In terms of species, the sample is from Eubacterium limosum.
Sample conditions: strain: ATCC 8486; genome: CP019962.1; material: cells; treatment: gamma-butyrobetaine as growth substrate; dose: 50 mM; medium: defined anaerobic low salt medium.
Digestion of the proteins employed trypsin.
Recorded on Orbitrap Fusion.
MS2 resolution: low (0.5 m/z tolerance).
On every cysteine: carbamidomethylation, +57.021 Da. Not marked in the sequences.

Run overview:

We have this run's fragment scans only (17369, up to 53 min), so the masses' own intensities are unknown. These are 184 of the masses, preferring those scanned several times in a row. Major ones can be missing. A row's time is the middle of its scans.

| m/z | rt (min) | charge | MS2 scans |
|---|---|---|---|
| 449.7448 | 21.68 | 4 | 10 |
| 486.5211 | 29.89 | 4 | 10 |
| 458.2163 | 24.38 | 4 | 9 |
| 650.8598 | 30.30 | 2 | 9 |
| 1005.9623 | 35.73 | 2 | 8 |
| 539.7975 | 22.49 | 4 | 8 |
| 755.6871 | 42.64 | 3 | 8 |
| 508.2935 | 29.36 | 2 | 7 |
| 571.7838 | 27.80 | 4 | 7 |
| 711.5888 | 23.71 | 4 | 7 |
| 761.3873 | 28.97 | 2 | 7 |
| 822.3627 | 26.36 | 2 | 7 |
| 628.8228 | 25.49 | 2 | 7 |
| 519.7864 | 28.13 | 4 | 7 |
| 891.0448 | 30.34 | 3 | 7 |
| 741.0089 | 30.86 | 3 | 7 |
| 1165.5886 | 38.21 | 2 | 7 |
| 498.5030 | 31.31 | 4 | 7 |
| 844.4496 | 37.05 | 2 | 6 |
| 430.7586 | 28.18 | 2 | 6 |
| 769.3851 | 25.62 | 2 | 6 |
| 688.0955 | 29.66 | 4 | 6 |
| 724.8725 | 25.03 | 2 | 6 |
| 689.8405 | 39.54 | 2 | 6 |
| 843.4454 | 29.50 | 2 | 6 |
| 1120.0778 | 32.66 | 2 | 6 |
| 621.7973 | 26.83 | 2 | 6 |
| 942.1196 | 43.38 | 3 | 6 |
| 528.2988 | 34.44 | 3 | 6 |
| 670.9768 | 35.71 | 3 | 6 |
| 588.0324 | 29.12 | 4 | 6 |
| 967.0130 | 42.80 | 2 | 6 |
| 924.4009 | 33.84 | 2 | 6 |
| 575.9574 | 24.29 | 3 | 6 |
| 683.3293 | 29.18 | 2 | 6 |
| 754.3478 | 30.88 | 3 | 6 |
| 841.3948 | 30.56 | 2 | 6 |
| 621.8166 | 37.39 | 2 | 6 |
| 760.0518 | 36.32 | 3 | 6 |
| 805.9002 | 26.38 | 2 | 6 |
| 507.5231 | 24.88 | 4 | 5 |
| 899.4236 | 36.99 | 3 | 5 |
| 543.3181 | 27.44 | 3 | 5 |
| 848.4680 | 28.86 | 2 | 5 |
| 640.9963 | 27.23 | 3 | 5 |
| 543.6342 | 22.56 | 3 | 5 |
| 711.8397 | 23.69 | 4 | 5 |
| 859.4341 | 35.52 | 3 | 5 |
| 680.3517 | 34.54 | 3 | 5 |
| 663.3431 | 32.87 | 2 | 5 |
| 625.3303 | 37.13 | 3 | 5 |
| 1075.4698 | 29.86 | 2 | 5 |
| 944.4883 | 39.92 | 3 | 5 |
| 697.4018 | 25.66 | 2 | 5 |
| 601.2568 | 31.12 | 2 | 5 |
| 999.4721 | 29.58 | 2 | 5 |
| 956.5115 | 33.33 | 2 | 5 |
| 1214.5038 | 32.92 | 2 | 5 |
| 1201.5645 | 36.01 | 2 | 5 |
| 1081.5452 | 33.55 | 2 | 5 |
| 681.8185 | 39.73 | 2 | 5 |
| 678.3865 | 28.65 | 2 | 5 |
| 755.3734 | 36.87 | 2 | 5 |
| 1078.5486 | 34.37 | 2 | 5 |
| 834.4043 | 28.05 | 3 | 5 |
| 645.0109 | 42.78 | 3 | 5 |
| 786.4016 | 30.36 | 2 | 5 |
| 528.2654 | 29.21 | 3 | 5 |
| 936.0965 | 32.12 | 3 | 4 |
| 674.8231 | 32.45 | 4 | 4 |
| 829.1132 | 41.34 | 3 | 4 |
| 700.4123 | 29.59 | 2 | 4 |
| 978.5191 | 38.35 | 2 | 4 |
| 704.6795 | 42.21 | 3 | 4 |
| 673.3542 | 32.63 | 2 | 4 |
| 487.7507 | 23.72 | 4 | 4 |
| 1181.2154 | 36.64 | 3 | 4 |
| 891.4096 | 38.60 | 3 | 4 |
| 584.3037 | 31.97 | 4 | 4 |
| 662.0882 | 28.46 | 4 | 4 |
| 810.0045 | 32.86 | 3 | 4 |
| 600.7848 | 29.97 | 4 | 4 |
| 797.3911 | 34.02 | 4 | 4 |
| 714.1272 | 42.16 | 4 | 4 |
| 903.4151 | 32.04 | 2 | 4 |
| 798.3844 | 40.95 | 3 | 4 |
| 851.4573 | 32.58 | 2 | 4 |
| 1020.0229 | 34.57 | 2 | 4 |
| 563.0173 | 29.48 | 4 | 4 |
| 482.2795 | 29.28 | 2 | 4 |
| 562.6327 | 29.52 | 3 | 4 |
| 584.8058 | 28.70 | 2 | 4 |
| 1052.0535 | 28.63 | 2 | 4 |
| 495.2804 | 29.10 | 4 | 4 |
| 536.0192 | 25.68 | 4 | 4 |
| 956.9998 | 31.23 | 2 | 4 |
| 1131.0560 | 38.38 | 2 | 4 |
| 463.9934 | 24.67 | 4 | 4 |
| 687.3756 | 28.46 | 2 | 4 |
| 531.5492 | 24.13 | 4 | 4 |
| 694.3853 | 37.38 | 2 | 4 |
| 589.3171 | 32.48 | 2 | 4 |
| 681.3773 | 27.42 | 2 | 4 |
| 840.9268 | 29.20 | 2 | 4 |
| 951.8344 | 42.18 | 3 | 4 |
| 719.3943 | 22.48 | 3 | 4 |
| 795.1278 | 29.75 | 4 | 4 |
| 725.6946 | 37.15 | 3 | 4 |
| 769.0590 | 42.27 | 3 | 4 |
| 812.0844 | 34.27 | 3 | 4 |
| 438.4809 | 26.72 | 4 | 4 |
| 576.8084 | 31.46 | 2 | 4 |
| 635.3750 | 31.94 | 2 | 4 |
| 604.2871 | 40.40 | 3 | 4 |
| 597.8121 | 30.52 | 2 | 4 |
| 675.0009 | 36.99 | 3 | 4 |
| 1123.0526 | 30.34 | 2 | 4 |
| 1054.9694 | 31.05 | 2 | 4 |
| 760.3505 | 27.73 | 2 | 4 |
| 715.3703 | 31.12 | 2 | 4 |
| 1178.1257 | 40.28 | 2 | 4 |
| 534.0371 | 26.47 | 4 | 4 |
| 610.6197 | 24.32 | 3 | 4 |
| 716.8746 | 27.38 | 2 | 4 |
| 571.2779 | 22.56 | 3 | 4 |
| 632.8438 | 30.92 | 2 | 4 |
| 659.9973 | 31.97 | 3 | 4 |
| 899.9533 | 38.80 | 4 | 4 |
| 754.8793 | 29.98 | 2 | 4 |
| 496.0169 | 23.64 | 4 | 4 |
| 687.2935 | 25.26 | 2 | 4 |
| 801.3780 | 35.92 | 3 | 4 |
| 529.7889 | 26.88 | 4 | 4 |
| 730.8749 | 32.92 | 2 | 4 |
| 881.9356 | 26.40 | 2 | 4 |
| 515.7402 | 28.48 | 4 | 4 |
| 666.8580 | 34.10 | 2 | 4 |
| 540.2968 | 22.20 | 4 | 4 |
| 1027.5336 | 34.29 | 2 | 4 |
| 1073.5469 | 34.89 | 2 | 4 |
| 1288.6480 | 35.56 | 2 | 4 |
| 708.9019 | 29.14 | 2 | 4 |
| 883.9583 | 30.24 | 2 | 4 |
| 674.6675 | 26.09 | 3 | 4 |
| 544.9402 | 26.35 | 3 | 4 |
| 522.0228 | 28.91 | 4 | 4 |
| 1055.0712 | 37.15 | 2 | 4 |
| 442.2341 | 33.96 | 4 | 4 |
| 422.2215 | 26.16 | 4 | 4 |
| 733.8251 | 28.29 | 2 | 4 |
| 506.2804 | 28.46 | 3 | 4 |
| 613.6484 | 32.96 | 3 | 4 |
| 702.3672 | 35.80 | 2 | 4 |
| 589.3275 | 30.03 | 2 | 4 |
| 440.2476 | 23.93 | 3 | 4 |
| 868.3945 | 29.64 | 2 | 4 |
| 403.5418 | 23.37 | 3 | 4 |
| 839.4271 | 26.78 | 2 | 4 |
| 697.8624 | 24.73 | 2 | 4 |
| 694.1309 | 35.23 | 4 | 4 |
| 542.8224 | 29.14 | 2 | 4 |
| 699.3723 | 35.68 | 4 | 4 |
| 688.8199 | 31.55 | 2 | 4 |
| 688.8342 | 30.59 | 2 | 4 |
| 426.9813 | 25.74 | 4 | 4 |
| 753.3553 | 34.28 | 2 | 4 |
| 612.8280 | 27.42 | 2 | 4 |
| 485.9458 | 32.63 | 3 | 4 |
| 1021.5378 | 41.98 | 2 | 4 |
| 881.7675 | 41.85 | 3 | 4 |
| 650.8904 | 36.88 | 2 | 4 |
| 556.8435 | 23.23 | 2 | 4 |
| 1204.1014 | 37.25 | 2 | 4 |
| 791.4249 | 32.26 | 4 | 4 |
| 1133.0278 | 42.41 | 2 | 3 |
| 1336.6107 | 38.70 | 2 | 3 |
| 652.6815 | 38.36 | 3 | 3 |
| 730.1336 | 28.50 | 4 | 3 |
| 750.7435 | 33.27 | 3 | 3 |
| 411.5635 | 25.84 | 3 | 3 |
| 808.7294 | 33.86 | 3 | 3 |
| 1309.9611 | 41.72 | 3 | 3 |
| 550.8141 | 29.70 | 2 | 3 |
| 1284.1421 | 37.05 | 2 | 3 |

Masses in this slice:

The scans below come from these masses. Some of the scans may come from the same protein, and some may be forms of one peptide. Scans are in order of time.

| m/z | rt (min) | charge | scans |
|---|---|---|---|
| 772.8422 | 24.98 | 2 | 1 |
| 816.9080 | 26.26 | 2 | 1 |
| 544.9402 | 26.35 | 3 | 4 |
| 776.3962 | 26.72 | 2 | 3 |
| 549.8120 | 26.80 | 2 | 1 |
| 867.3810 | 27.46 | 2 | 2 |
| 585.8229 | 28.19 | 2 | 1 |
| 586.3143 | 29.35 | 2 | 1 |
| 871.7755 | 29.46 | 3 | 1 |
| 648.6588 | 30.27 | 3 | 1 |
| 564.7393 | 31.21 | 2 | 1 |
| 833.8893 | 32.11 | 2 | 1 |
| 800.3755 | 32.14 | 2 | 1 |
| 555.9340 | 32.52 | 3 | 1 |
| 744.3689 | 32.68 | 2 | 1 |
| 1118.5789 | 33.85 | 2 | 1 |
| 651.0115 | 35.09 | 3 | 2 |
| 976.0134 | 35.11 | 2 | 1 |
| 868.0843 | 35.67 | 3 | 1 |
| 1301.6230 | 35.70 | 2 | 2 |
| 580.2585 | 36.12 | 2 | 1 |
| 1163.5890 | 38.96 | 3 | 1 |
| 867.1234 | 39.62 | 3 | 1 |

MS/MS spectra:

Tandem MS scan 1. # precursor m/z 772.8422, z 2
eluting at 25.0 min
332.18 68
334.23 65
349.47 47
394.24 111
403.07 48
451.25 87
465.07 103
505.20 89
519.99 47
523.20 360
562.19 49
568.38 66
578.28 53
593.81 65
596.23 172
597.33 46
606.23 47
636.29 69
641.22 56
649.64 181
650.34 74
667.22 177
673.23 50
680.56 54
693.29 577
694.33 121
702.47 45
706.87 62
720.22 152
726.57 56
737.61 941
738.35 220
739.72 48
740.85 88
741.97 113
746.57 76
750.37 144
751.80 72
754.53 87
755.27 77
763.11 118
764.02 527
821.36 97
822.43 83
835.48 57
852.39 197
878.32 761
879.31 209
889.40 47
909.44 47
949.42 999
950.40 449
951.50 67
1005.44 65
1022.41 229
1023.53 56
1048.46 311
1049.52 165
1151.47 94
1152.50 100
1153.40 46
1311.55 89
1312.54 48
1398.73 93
Annotated peaks:
  394.24 y3
  523.20 y4
  636.29 y5
  693.29 y6
  821.36 y7
  878.32 y8
  949.42 y9
  1048.46 y10
  606.23 y11++
  649.64 y12++
  334.23 b3
  596.23 b5
  667.22 b6
  852.39 b8
  909.44 b9
  1022.41 b10
  1151.47 b11
  1311.55 b12
  505.20 y4-H2O
  578.28 b5-H2O
  1005.44 b10-NH3
  764.02 prec-H2O++
  597.33 b5 13C
  694.33 y6 13C
  879.31 y8 13C
  950.40 y9 13C
  1023.53 b10 13C
  1049.52 y10 13C
  1312.54 b12 13C
Sequences that fit: {"MDSYVAGQGIECSK": 0.99}

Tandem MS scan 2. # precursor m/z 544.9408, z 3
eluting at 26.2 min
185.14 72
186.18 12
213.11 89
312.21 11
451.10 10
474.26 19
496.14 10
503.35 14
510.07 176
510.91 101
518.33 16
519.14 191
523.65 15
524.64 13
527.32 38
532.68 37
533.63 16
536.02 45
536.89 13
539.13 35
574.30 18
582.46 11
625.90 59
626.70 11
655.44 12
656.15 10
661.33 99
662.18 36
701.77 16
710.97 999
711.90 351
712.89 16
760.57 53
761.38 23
Annotated peaks:
  625.90 y11++
  661.33 y12++
  710.97 y13++
  760.57 y14++
  213.11 b2
  185.14 a2
  539.13 prec-H2O+++
Sequences that fit: {"IVVASVYGDCHDIGK": 0.99}

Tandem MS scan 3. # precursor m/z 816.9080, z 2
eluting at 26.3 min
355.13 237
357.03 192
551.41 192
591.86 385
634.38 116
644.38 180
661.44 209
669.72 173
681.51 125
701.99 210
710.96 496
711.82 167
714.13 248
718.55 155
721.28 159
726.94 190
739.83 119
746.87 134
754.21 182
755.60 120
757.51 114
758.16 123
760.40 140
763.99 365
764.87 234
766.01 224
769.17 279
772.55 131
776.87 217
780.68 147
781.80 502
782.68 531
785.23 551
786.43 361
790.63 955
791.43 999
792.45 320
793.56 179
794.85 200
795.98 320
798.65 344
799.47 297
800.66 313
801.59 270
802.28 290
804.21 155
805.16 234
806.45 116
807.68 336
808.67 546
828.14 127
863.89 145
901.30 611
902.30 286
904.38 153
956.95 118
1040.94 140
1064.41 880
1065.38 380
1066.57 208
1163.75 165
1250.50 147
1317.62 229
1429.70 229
Same neutral mass as scan 2, in a different charge state and at about the same time. Shared peaks include that scan's y12++, y13++ and y14++.
Annotated peaks:
  901.30 y8
  1064.41 y9
  1250.50 y11
  661.44 y12++
  710.96 y13++
  760.40 y14++
  904.38 b9
  1429.70 b13
  355.13 a4
  807.68 prec-H2O++
  808.67 prec-NH3++
  902.30 y8 13C
  1065.38 y9 13C
Sequences that fit: {"IVVASVYGDCHDIGK": 0.99}

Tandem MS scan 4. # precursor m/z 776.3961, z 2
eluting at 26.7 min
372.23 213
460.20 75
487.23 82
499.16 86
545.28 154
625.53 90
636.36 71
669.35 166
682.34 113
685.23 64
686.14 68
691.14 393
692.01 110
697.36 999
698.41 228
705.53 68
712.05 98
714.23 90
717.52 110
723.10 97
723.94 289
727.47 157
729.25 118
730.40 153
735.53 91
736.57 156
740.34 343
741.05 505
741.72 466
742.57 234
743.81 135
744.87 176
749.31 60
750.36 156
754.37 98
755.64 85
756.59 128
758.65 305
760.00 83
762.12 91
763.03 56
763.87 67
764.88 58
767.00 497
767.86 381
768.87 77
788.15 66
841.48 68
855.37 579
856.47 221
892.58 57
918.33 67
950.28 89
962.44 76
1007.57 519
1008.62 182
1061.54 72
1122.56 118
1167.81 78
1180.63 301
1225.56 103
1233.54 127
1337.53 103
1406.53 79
Annotated peaks:
  372.23 y3
  487.23 y4
  697.36 y6
  1007.57 y9
  1122.56 y10
  691.14 y12++
  545.28 b5
  855.37 b8
  1180.63 b11
  892.58 y8-H2O
  767.00 prec-H2O++
  698.41 y6 13C
  856.47 b8 13C
  1008.62 y9 13C
Sequences that fit: {"VAMQDPNVPIDPQK": 0.99}

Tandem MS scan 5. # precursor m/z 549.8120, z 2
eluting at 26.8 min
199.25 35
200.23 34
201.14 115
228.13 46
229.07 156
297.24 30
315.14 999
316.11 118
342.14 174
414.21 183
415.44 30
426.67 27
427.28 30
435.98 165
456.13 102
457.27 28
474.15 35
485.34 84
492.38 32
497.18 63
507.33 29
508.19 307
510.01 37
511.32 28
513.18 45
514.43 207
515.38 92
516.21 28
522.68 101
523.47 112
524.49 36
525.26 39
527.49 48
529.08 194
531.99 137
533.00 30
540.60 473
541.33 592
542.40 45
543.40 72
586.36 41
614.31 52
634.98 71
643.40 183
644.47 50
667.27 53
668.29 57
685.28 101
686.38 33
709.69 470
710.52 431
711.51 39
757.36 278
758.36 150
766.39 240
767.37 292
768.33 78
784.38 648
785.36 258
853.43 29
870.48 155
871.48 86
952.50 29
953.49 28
Annotated peaks:
  315.14 y3
  414.21 y4
  485.34 y5
  643.40 y7
  757.36 y8
  870.48 y9
  435.98 y9++
  492.38 y10++
  229.07 b2
  342.14 b3
  456.13 b4
  513.18 b5
  614.31 b6
  685.28 b7
  784.38 b8
  952.50 b10
  667.27 b7-H2O
  668.29 b7-NH3
  766.39 b8-H2O
  767.37 b8-NH3
  201.14 a2 or y2-NH3
  540.60 prec-H2O++
  457.27 b4 13C
  644.47 y7 13C
  686.38 b7 13C
  758.36 y8 13C
  768.33 b8-NH3 13C
  785.36 b8 13C
  871.48 y9 13C
Sequences that fit: {"DLLNGTAVPAK": 0.99}

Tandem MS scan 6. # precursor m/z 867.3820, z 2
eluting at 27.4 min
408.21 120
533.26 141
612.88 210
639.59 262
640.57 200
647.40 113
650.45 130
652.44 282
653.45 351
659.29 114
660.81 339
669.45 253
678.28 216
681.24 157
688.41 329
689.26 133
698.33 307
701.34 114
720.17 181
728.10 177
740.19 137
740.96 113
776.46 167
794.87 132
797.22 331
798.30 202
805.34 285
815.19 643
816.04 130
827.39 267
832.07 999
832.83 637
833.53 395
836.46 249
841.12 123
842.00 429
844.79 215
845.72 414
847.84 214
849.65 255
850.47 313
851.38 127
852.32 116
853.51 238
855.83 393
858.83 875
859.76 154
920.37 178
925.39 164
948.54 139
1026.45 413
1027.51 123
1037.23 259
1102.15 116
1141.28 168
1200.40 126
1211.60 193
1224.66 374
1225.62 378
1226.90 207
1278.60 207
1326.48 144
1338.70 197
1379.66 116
Annotated peaks:
  698.33 y5
  797.22 y6
  925.39 y7
  1026.45 y8
  1211.60 y10
  1326.48 y11
  408.21 b3
  533.26 y4-H2O
  681.24 y5-NH3
  920.37 b8-NH3
  798.30 y6 13C
  1027.51 y8 13C
Sequences that fit: {"FMEDANTQVM[Oxidation]EFQK": 0.99}

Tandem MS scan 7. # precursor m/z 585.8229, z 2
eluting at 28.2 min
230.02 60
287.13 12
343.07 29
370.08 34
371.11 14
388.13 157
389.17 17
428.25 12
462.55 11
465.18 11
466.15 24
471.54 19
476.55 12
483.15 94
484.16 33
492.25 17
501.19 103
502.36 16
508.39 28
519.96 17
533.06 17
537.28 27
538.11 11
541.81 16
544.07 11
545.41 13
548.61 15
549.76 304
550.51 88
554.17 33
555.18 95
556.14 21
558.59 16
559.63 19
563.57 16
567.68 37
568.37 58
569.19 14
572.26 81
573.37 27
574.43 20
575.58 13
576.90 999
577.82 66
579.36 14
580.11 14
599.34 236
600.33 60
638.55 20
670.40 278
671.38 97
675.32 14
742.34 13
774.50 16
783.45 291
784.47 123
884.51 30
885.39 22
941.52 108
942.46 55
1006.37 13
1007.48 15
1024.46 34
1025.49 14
Annotated peaks:
  599.34 y5
  670.40 y6
  783.45 y7
  884.51 y8
  941.52 y9
  230.02 b2
  388.13 b4
  501.19 b5
  572.26 b6
  1024.46 b10
  370.08 b4-H2O
  483.15 b5-H2O
  554.17 b6-H2O
  555.18 b6-NH3
  576.90 prec-H2O++
  389.17 b4 13C
  556.14 b6-NH3 13C
  573.37 b6 13C
  600.33 y5 13C
  671.38 y6 13C
  784.47 y7 13C
  942.46 y9 13C
  1025.49 b10 13C
Sequences that fit: {"NDGTLAPELIK": 0.99}

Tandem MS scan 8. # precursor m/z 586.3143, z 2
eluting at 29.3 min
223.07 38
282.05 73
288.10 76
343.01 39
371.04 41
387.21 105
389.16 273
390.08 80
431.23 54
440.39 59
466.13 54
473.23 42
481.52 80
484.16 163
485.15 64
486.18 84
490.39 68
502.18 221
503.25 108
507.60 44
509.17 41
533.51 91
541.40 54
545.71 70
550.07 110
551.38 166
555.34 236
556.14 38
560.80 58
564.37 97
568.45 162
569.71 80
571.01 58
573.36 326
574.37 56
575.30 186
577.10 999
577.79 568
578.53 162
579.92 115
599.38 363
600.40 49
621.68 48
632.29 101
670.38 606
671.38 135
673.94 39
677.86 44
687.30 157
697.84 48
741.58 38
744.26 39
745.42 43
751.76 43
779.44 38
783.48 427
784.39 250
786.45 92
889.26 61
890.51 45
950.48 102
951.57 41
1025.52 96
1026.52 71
Against scan 7, the neutral mass is about 0.98 Da heavier. The peaks in common include that scan's y5, y6 and y7.
Annotated peaks:
  599.38 y5
  670.38 y6
  783.48 y7
  288.10 b3
  389.16 b4
  502.18 b5
  573.36 b6
  1025.52 b10
  371.04 b4-H2O
  484.16 b5-H2O
  555.34 b6-H2O
  577.10 prec-H2O++
  390.08 b4 13C
  574.37 b6 13C
  600.40 y5 13C
  671.38 y6 13C
  784.39 y7 13C
  1026.52 b10 13C
Sequences that fit: {"N[Deamidated]DGTLAPELIK": 0.98}

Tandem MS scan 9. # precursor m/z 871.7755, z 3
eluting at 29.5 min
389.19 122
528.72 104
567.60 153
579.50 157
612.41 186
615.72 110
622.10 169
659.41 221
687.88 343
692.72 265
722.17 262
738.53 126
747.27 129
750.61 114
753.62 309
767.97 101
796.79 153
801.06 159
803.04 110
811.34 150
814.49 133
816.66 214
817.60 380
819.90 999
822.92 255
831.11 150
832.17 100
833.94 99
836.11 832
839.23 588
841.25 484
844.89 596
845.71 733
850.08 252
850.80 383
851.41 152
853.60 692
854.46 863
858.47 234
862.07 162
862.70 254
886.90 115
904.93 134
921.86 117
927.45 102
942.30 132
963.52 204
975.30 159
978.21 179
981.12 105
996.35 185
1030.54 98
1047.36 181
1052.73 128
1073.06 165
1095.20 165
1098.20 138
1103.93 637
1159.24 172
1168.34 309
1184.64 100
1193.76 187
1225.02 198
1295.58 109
Annotated peaks:
  851.41 y7
  1295.58 y11
  615.72 b11++
  659.41 b12++
  687.88 b13++
  753.62 b14++
  817.60 b15++
  1047.36 b19++
  1103.93 b20++
  1168.34 b21++
  389.19 y3-H2O
  1159.24 b21-H2O++
  996.35 y18++ or b18++
Sequences that fit: {"VQEHKPDIIGLSGMQQETTIEMK via the M+1 peak": 0.98}

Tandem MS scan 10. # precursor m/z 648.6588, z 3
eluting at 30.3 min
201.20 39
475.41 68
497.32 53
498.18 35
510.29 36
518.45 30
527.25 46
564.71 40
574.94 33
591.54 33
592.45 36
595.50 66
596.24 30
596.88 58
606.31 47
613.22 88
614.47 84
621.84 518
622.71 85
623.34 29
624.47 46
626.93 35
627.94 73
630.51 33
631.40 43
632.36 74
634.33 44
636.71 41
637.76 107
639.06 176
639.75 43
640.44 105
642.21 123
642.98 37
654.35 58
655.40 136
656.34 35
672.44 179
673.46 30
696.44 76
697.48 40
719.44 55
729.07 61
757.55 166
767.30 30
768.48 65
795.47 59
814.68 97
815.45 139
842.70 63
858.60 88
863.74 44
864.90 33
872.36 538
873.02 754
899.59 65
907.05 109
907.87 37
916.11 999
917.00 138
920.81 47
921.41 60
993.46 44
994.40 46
Annotated peaks:
  621.84 y10++
  672.44 y11++
  729.07 y12++
  757.55 y13++
  814.68 y14++
  872.36 y15++
  916.11 y16++
  201.20 b2
  899.59 b16++
  907.05 y16-H2O++
  613.22 y10-H2O++ or y10-NH3++
Sequences that fit: {"ISDDGLTYSFELKDNVK": 0.99}

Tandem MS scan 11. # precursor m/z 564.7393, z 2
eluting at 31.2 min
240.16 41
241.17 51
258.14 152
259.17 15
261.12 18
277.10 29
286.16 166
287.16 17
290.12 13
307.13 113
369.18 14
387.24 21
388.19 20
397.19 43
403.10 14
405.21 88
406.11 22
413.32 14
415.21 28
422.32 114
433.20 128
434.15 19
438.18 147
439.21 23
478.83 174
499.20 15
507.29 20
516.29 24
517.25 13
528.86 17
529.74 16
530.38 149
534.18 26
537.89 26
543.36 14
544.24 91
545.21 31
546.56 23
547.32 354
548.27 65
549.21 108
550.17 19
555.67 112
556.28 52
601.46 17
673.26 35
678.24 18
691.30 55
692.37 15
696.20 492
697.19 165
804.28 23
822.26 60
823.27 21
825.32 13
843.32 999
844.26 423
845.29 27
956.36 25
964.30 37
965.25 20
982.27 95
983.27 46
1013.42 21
Annotated peaks: none made
Sequences that fit: no confident match

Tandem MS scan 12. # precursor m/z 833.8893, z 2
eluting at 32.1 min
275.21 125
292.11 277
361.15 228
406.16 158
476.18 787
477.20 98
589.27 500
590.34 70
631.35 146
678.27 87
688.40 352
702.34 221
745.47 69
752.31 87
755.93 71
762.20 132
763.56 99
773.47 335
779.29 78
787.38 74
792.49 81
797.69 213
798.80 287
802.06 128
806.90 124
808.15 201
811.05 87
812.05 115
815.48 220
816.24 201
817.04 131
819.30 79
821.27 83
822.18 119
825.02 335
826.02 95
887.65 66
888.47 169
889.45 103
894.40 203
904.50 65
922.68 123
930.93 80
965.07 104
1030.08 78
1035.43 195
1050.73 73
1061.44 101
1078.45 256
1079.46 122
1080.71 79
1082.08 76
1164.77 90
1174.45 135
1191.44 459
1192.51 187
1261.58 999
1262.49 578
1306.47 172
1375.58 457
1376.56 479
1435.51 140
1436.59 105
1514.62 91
Annotated peaks:
  361.15 y3
  476.18 y4
  589.27 y5
  702.34 y6
  773.47 y7
  888.47 y8
  1035.43 y9
  1261.58 y11
  631.35 y11++
  1375.58 y12
  688.40 y12++
  752.31 y13++
  292.11 b2
  406.16 b3
  779.29 b6
  894.40 b7
  1078.45 b9
  1191.44 b10
  1306.47 b11
  1435.51 b12
  275.21 b2-NH3
  762.20 b6-NH3
  1061.44 b9-NH3
  1174.45 b10-NH3
  825.02 prec-H2O++
  477.20 y4 13C
  590.34 y5 13C
  889.45 y8 13C
  1079.46 b9 13C
  1192.51 b10 13C
  1262.49 y11 13C
  1376.56 y12 13C
  1436.59 b12 13C
Sequences that fit: {"YQNPEFDALLN[Deamidated]EGR": 0.99}

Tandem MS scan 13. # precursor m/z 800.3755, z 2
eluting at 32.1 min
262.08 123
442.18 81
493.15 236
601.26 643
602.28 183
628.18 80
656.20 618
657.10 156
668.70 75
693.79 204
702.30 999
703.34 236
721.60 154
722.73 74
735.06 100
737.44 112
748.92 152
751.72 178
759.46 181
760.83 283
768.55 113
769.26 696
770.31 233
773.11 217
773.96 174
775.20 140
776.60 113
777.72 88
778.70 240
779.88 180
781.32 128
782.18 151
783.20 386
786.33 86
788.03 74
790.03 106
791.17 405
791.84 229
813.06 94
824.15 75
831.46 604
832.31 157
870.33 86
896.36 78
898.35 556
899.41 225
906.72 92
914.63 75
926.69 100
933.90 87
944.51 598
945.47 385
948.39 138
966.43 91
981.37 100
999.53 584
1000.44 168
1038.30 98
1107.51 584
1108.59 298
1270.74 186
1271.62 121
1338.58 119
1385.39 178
Annotated peaks:
  262.08 y2
  601.26 y5
  702.30 y6
  831.46 y7
  944.51 y8
  1107.51 y9
  493.15 b4
  656.20 b5
  769.26 b6
  898.35 b7
  999.53 b8
  1338.58 b11
  981.37 b8-H2O
  628.18 a5
  870.33 a7
  791.17 prec-H2O++
  602.28 y5 13C
  657.10 b5 13C
  703.34 y6 13C
  770.31 b6 13C
  832.31 y7 13C
  899.41 b7 13C
  945.47 y8 13C
  1000.44 b8 13C
  1108.59 y9 13C
Sequences that fit: {"DVDYYIETPLEDK": 0.99}

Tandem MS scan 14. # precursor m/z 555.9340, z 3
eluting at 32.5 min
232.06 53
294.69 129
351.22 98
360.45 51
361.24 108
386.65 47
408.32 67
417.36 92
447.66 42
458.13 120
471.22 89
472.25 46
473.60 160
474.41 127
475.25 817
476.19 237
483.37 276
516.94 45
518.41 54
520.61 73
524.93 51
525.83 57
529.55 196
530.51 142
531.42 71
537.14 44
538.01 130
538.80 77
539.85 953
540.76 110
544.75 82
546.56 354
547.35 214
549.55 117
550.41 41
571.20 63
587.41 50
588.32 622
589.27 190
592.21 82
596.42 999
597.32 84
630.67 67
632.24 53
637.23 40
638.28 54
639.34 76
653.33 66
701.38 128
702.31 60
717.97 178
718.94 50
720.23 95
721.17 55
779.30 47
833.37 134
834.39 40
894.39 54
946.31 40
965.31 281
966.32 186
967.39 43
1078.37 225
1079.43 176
Against scan 12, the neutral mass is about 0.98 Da lighter. Recurring here: that scan's b6, b7, b9 and y3.
Annotated peaks:
  232.06 y2
  361.24 y3
  475.25 y4
  588.32 y5
  294.69 y5++
  701.38 y6
  351.22 y6++
  386.65 y7++
  632.24 b5
  779.30 b6
  894.39 b7
  447.66 b7++
  965.31 b8
  483.37 b8++
  1078.37 b9
  539.85 b9++
  596.42 b10++
  653.33 b11++
  717.97 b12++
  458.13 y4-NH3
  587.41 b10-H2O++
  476.19 y4 13C
  589.27 y5 13C
  702.31 y6 13C
  966.32 b8 13C
  1079.43 b9 13C
Sequences that fit: {"YQNPEFDALLNEGR": 0.99}

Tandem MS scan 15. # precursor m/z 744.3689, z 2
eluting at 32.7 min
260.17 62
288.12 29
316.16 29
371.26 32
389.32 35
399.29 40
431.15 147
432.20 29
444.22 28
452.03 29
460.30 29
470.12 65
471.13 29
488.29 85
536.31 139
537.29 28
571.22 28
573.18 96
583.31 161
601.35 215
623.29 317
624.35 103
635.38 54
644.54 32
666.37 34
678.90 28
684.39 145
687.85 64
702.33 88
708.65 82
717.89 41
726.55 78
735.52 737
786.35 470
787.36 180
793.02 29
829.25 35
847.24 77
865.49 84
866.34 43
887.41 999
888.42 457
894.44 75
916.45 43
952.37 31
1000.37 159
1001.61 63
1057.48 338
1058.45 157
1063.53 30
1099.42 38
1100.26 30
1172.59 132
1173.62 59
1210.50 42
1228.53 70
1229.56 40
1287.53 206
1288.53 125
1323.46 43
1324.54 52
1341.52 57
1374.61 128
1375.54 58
Annotated peaks:
  260.17 y2
  389.32 y3
  536.31 y4
  623.29 y5
  786.35 y6
  887.41 y7
  444.22 y7++
  1000.37 y8
  1057.48 y9
  1172.59 y10
  1287.53 y11
  1374.61 y12
  687.85 y12++
  316.16 b3
  431.15 b4
  488.29 b5
  601.35 b6
  702.33 b7
  865.49 b8
  952.37 b9
  1099.42 b10
  1228.53 b11
  1341.52 b12
  371.26 y3-H2O
  470.12 b5-H2O
  583.31 b6-H2O
  684.39 b7-H2O
  1210.50 b11-H2O
  288.12 a3
  460.30 a5
  573.18 a6
  735.52 prec-H2O++
  432.20 b4 13C
  537.29 y4 13C
  624.35 y5 13C
  787.36 y6 13C
  866.34 b8 13C
  888.42 y7 13C
  1058.45 y9 13C
  1100.26 b10 13C
  1173.62 y10 13C
  1229.56 b11 13C
  1288.53 y11 13C
  1375.54 y12 13C
Sequences that fit: {"ISDDGLTYSFELK": 0.99}

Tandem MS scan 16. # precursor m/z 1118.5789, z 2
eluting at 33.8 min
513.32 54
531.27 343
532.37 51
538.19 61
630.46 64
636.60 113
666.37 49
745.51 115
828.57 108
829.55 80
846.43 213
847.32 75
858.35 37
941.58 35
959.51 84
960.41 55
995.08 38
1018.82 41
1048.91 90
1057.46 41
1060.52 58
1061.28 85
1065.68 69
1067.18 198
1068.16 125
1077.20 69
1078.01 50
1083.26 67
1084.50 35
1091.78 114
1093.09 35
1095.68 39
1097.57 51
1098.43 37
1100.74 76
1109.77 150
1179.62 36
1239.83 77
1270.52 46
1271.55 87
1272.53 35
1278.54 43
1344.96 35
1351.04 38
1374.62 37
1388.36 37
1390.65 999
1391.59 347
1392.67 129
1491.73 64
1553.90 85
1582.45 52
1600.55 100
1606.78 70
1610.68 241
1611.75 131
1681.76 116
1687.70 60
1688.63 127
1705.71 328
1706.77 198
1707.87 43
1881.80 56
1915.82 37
Annotated peaks:
  531.27 y5
  630.46 y6
  745.51 y7
  858.35 y8
  959.51 y9
  1179.62 y11
  1390.65 y13
  1553.90 y14
  1610.68 y15
  1681.76 y16
  1881.80 y18
  846.43 b8
  1057.46 b10
  1491.73 b14
  1606.78 b15
  1705.71 b16
  1915.82 b18
  513.32 y5-H2O
  538.19 b5-NH3
  666.37 b7-NH3
  1097.57 b11-NH3
  1687.70 b16-H2O
  1688.63 b16-NH3
  1109.77 prec-H2O++
  532.37 y5 13C
  847.32 b8 13C
  960.41 y9 13C
  1098.43 b11-NH3 13C
  1391.59 y13 13C
  1611.75 y15 13C
  1706.77 b16 13C
Sequences that fit: {"QLLAEAGYPNGYTIDVPLSSK": 0.99}

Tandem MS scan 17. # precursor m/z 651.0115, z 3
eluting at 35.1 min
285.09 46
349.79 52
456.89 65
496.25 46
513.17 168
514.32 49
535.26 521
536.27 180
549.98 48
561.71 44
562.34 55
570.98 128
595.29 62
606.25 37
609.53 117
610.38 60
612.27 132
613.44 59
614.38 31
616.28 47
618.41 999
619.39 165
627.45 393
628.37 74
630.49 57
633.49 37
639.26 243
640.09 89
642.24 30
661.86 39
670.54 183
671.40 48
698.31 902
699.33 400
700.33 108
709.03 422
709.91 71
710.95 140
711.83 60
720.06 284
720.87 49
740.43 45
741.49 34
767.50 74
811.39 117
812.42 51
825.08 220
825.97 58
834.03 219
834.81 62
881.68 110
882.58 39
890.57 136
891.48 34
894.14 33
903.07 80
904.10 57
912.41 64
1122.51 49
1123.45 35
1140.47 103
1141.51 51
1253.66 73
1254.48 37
Annotated peaks:
  535.26 y4
  698.31 y5
  349.79 y5++
  811.39 y6
  912.41 y7
  456.89 y7++
  606.25 y10++
  670.54 y11++
  720.06 y12++
  834.03 y14++
  890.57 y15++
  285.09 b3
  513.17 b5
  612.27 b6
  740.43 b7
  1140.47 b11
  570.98 b11++
  1253.66 b12
  627.45 b12++
  709.03 b13++
  903.07 b16++
  710.95 y12-H2O++
  825.08 y14-H2O++
  881.68 y15-H2O++
  496.25 b5-NH3
  595.29 b6-NH3
  1122.51 b11-H2O
  561.71 b11-H2O++
  618.41 b12-H2O++
  514.32 b5 13C
  536.27 y4 13C
  613.44 b6 13C
  699.33 y5 13C
  1123.45 b11-H2O 13C
  1141.51 b11 13C
  1254.48 b12 13C
Sequences that fit: {"GNIDIVQLDATLYPQYK": 0.99}

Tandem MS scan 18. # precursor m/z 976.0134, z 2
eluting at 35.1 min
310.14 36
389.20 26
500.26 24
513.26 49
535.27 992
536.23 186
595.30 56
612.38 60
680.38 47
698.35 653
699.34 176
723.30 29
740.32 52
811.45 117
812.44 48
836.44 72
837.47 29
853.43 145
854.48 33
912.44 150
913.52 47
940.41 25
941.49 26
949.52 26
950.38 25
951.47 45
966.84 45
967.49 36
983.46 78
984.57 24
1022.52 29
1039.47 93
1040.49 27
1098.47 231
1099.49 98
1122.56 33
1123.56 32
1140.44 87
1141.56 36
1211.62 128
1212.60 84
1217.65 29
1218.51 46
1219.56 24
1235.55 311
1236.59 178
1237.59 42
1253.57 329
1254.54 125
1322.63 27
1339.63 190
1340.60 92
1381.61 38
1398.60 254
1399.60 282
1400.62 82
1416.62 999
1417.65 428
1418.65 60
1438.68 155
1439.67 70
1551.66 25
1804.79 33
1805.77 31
Same neutral mass as scan 17, at another charge and at about the same time. Shared peaks include that scan's b6, b7, b11, b12, y4, y5, y6 and y7.
Annotated peaks:
  310.14 y2
  535.27 y4
  698.35 y5
  811.45 y6
  912.44 y7
  983.46 y8
  1098.47 y9
  1211.62 y10
  1339.63 y11
  1438.68 y12
  1551.66 y13
  513.26 b5
  612.38 b6
  740.32 b7
  853.43 b8
  1039.47 b10
  1140.44 b11
  1253.57 b12
  1416.62 b13
  1804.79 b16
  680.38 y5-H2O
  1322.63 y11-NH3
  595.30 b6-NH3
  723.30 b7-NH3
  836.44 b8-NH3
  951.47 b9-NH3
  1022.52 b10-NH3
  1122.56 b11-H2O
  1235.55 b12-H2O
  1398.60 b13-H2O
  1399.60 b13-NH3
  940.41 a9
  536.23 y4 13C
  699.34 y5 13C
  812.44 y6 13C
  837.47 b8-NH3 13C
  854.48 b8 13C
  913.52 y7 13C
  984.57 y8 13C
  1040.49 b10 13C
  1099.49 y9 13C
  1141.56 b11 13C
  1212.60 y10 13C
  1254.54 b12 13C
  1340.60 y11 13C
  1400.62 b13-NH3 13C
  1417.65 b13 13C
  1439.67 y12 13C
  1805.77 b16 13C
Sequences that fit: {"GNIDIVQLDATLYPQYK": 0.99}

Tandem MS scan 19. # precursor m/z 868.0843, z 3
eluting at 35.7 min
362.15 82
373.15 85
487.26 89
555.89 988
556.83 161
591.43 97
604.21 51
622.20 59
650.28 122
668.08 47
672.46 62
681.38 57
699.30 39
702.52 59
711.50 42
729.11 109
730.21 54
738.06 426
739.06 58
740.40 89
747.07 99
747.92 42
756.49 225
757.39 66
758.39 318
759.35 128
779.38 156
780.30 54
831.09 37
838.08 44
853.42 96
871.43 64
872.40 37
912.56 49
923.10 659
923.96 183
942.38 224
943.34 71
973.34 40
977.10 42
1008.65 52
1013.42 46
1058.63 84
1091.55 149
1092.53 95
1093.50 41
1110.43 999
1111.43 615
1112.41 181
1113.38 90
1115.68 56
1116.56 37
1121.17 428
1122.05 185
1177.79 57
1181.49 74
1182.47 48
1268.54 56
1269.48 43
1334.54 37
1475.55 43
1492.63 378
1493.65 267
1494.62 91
Annotated peaks:
  373.15 y3
  487.26 y4
  650.28 y5
  779.38 y6
  942.38 y7
  1013.42 y8
  1110.43 y9
  555.89 y9++
  1181.49 y10
  591.43 y10++
  1268.54 y11
  699.30 y12++
  756.49 y13++
  838.08 y14++
  923.10 y16++
  1121.17 y20++
  1177.79 y21++
  362.15 b3
  758.39 b7
  871.43 b8
  1091.55 b10
  1334.54 b12
  711.50 b13++
  1492.63 b14
  747.07 b14++
  831.09 b16++
  912.56 b17++
  977.10 b18++
  1058.63 b19++
  1115.68 b20++
  740.40 b7-H2O
  853.42 b8-H2O
  738.06 b14-H2O++
  759.35 b7 13C
  780.30 y6 13C
  872.40 b8 13C
  943.34 y7 13C
  1092.53 b10 13C
  1111.43 y9 13C
  1182.47 y10 13C
  1269.48 y11 13C
  1493.65 b14 13C
Sequences that fit: {"TFLPEGLIGYNESAPAYEYNPEK": 0.99}

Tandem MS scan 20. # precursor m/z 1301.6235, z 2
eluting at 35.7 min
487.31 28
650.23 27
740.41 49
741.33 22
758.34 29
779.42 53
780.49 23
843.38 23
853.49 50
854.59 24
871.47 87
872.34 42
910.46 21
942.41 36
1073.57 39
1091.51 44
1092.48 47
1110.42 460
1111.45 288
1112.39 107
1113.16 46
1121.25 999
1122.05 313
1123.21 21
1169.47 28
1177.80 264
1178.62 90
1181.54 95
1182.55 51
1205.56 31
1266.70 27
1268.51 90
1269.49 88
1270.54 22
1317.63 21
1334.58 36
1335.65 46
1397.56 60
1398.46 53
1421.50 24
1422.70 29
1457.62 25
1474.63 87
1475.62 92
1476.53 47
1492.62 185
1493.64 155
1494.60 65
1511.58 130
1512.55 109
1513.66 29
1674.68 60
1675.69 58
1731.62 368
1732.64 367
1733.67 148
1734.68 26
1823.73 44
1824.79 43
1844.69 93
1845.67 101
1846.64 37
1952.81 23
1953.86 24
The same neutral mass as scan 19, in a different charge state and at about the same time. Recurring here: scan 19's y5, y6, y7, y9, y10, y11, y20++ and y21++.
Annotated peaks:
  487.31 y4
  650.23 y5
  779.42 y6
  942.41 y7
  1110.42 y9
  1181.54 y10
  1268.51 y11
  1397.56 y12
  1511.58 y13
  1674.68 y14
  1731.62 y15
  1844.69 y16
  1121.25 y20++
  1177.80 y21++
  758.34 b7
  871.47 b8
  1091.51 b10
  1205.56 b11
  1334.58 b12
  1421.50 b13
  1492.62 b14
  1823.73 b17
  1952.81 b18
  1092.48 y9-H2O
  740.41 b7-H2O
  853.49 b8-H2O
  910.46 b9-H2O
  1073.57 b10-H2O
  1317.63 b12-NH3
  1474.63 b14-H2O
  1475.62 b14-NH3
  843.38 a8
  780.49 y6 13C
  854.59 b8-H2O 13C
  872.34 b8 13C
  1111.45 y9 13C
  1182.55 y10 13C
  1269.49 y11 13C
  1398.46 y12 13C
  1476.53 b14-NH3 13C
  1493.64 b14 13C
  1512.55 y13 13C
  1675.69 y14 13C
  1732.64 y15 13C
  1824.79 b17 13C
  1845.67 y16 13C
  1953.86 b18 13C
Sequences that fit: {"TFLPEGLIGYNESAPAYEYNPEK": 0.99}

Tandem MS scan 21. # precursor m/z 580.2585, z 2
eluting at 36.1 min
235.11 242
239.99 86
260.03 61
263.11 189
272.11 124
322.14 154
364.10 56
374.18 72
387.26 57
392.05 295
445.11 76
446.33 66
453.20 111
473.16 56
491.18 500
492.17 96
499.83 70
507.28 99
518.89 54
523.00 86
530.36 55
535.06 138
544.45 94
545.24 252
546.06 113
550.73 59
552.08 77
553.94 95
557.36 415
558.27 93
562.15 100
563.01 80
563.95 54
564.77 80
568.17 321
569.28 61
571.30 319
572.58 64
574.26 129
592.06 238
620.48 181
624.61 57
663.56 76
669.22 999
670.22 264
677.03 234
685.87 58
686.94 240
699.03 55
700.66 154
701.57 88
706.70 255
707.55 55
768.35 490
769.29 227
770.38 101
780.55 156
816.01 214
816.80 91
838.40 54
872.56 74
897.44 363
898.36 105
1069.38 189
Annotated peaks:
  322.14 y2
  453.20 y3
  568.17 y4
  669.22 y5
  768.35 y6
  897.44 y7
  523.00 y8++
  263.11 b2
  392.05 b3
  491.18 b4
  838.40 b7
  374.18 b3-H2O
  473.16 b4-H2O
  574.26 b5-H2O
  235.11 a2
  364.10 a3
  571.30 prec-H2O++
  492.17 b4 13C
  569.28 y4 13C
  670.22 y5 13C
  769.29 y6 13C
  898.36 y7 13C
Sequences that fit: {"N[Deamidated]FEVTDMFR": 0.98}

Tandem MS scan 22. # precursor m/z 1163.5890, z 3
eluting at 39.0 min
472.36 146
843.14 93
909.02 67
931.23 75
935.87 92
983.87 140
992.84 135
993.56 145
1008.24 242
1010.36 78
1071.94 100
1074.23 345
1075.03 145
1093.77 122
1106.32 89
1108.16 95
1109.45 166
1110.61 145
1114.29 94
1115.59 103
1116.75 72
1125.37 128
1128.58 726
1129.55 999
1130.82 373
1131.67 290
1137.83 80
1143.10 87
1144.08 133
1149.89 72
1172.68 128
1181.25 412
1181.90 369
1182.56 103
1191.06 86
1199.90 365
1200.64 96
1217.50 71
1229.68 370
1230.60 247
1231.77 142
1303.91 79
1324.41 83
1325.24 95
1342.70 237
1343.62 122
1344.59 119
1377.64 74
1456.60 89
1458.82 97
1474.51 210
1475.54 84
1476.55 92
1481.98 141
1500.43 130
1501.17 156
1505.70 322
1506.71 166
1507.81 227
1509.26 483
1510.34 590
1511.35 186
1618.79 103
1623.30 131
Annotated peaks:
  472.36 y4
  1128.58 y10
  1342.70 y12
  1505.70 y13
  1618.79 y14
  1008.24 y18++
  1191.06 y21++
  1125.37 y30+++
  1109.45 b10
  1474.51 b13
  843.14 b15++
  935.87 b17++
  992.84 b18++
  1074.23 b19++
  1130.82 b20++
  1181.25 b21++
  1509.26 b27++
  1456.60 b13-H2O
  1500.43 b27-H2O++
  1229.68 y11 or b22++
  1110.61 b10 13C
  1475.54 b13 13C
  1506.71 y13 13C
Sequences that fit: {"DNADIKDSIHSFMPIGEIYLTPSVEMIPEVK": 0.90}

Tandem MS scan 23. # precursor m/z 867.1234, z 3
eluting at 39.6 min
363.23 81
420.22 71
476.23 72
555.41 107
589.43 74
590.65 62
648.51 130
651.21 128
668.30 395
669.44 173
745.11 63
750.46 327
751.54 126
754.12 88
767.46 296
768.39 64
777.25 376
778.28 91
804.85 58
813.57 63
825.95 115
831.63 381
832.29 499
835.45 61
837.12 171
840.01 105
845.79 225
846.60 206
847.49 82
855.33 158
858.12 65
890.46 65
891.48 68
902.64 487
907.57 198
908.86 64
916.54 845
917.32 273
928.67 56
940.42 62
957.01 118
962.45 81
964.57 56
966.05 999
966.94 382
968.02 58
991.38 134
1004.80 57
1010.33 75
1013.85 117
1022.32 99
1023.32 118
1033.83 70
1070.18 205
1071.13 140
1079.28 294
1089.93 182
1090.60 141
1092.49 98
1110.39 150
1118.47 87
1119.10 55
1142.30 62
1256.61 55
Annotated peaks: none made
Sequences that fit: unassigned

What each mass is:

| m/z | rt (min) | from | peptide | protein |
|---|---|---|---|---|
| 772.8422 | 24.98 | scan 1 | MDSYVAGQGIECSK | ABC transporter substrate-binding protein (A0AAC9QVZ9) |
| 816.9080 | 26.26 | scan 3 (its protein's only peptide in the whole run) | IVVASVYGDCHDIGK | Cobalamin-binding protein (A0AAC9W1W5) (rests on one peptide) |
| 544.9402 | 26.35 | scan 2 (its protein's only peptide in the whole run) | IVVASVYGDCHDIGK | Cobalamin-binding protein (A0AAC9W1W5) (rests on one peptide) |
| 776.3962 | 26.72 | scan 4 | VAMQDPNVPIDPQK | ABC transporter substrate-binding protein (A0AAC9QVZ9) |
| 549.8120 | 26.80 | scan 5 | DLLNGTAVPAK | ABC transporter substrate-binding protein (A0AAC9QVZ9) |
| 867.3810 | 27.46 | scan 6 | FMEDANTQVM[Oxidation]EFQK | ABC transporter substrate-binding protein (A0AAC9QVZ9) |
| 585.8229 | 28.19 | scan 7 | NDGTLAPELIK | ABC transporter substrate-binding protein (A0AAC9QVZ9) |
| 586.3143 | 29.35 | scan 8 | N[Deamidated]DGTLAPELIK | ABC transporter substrate-binding protein (A0AAC9QVZ9) |
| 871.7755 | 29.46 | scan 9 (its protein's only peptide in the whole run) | VQEHKPDIIGLSGMQQETTIEMK via the M+1 peak | Cobalamin-binding protein (A0AAC9W1W5) (rests on one peptide) |
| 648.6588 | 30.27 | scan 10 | ISDDGLTYSFELKDNVK | ABC transporter substrate-binding protein (A0AAC9QVZ9) |
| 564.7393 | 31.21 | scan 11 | no label | - |
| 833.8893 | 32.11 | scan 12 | YQNPEFDALLN[Deamidated]EGR | ABC transporter substrate-binding protein (A0AAC9QVZ9) |
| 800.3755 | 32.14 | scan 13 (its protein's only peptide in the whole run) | DVDYYIETPLEDK | Recombinase RecJ (A0AAC9QXE2) (rests on one peptide) |
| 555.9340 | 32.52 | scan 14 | YQNPEFDALLNEGR | ABC transporter substrate-binding protein (A0AAC9QVZ9) |
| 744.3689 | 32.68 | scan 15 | ISDDGLTYSFELK | ABC transporter substrate-binding protein (A0AAC9QVZ9) |
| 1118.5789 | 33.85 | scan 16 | QLLAEAGYPNGYTIDVPLSSK | ABC transporter substrate-binding protein (A0AAC9QVZ9) |
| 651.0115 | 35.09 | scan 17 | GNIDIVQLDATLYPQYK | ABC transporter substrate-binding protein (A0AAC9QVZ9) |
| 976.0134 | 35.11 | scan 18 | GNIDIVQLDATLYPQYK | ABC transporter substrate-binding protein (A0AAC9QVZ9) |
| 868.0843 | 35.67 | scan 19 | TFLPEGLIGYNESAPAYEYNPEK | ABC transporter substrate-binding protein (A0AAC9QVZ9) |
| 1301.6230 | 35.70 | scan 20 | TFLPEGLIGYNESAPAYEYNPEK | ABC transporter substrate-binding protein (A0AAC9QVZ9) |
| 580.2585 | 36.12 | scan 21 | N[Deamidated]FEVTDMFR | ABC transporter substrate-binding protein (A0AAC9QVZ9) |
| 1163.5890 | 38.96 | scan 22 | DNADIKDSIHSFMPIGEIYLTPSVEMIPEVK | ABC transporter substrate-binding protein (A0AAC9QVZ9) |
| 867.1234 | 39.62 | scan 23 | no label | - |

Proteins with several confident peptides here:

- Scans 1, 4, 5, 6, 7, 8, 10, 12, 14, 15, 16, 17, 18, 19, 20, 21 and 22: 13 peptides of ABC transporter substrate-binding protein (B2M23_13675, A0AAC9QVZ9). These scans cover residues 41-54, 76-86, 91-107, 212-225, 243-304, 321-354, 357-377, 452-465 and 509-517 of its 526 residues.
- Scans 2, 3 and 9: 2 peptides of Cobalamin-binding protein (B2M23_05770, A0AAC9W1W5). These scans cover residues 90-104 and 134-156 of its 213 residues.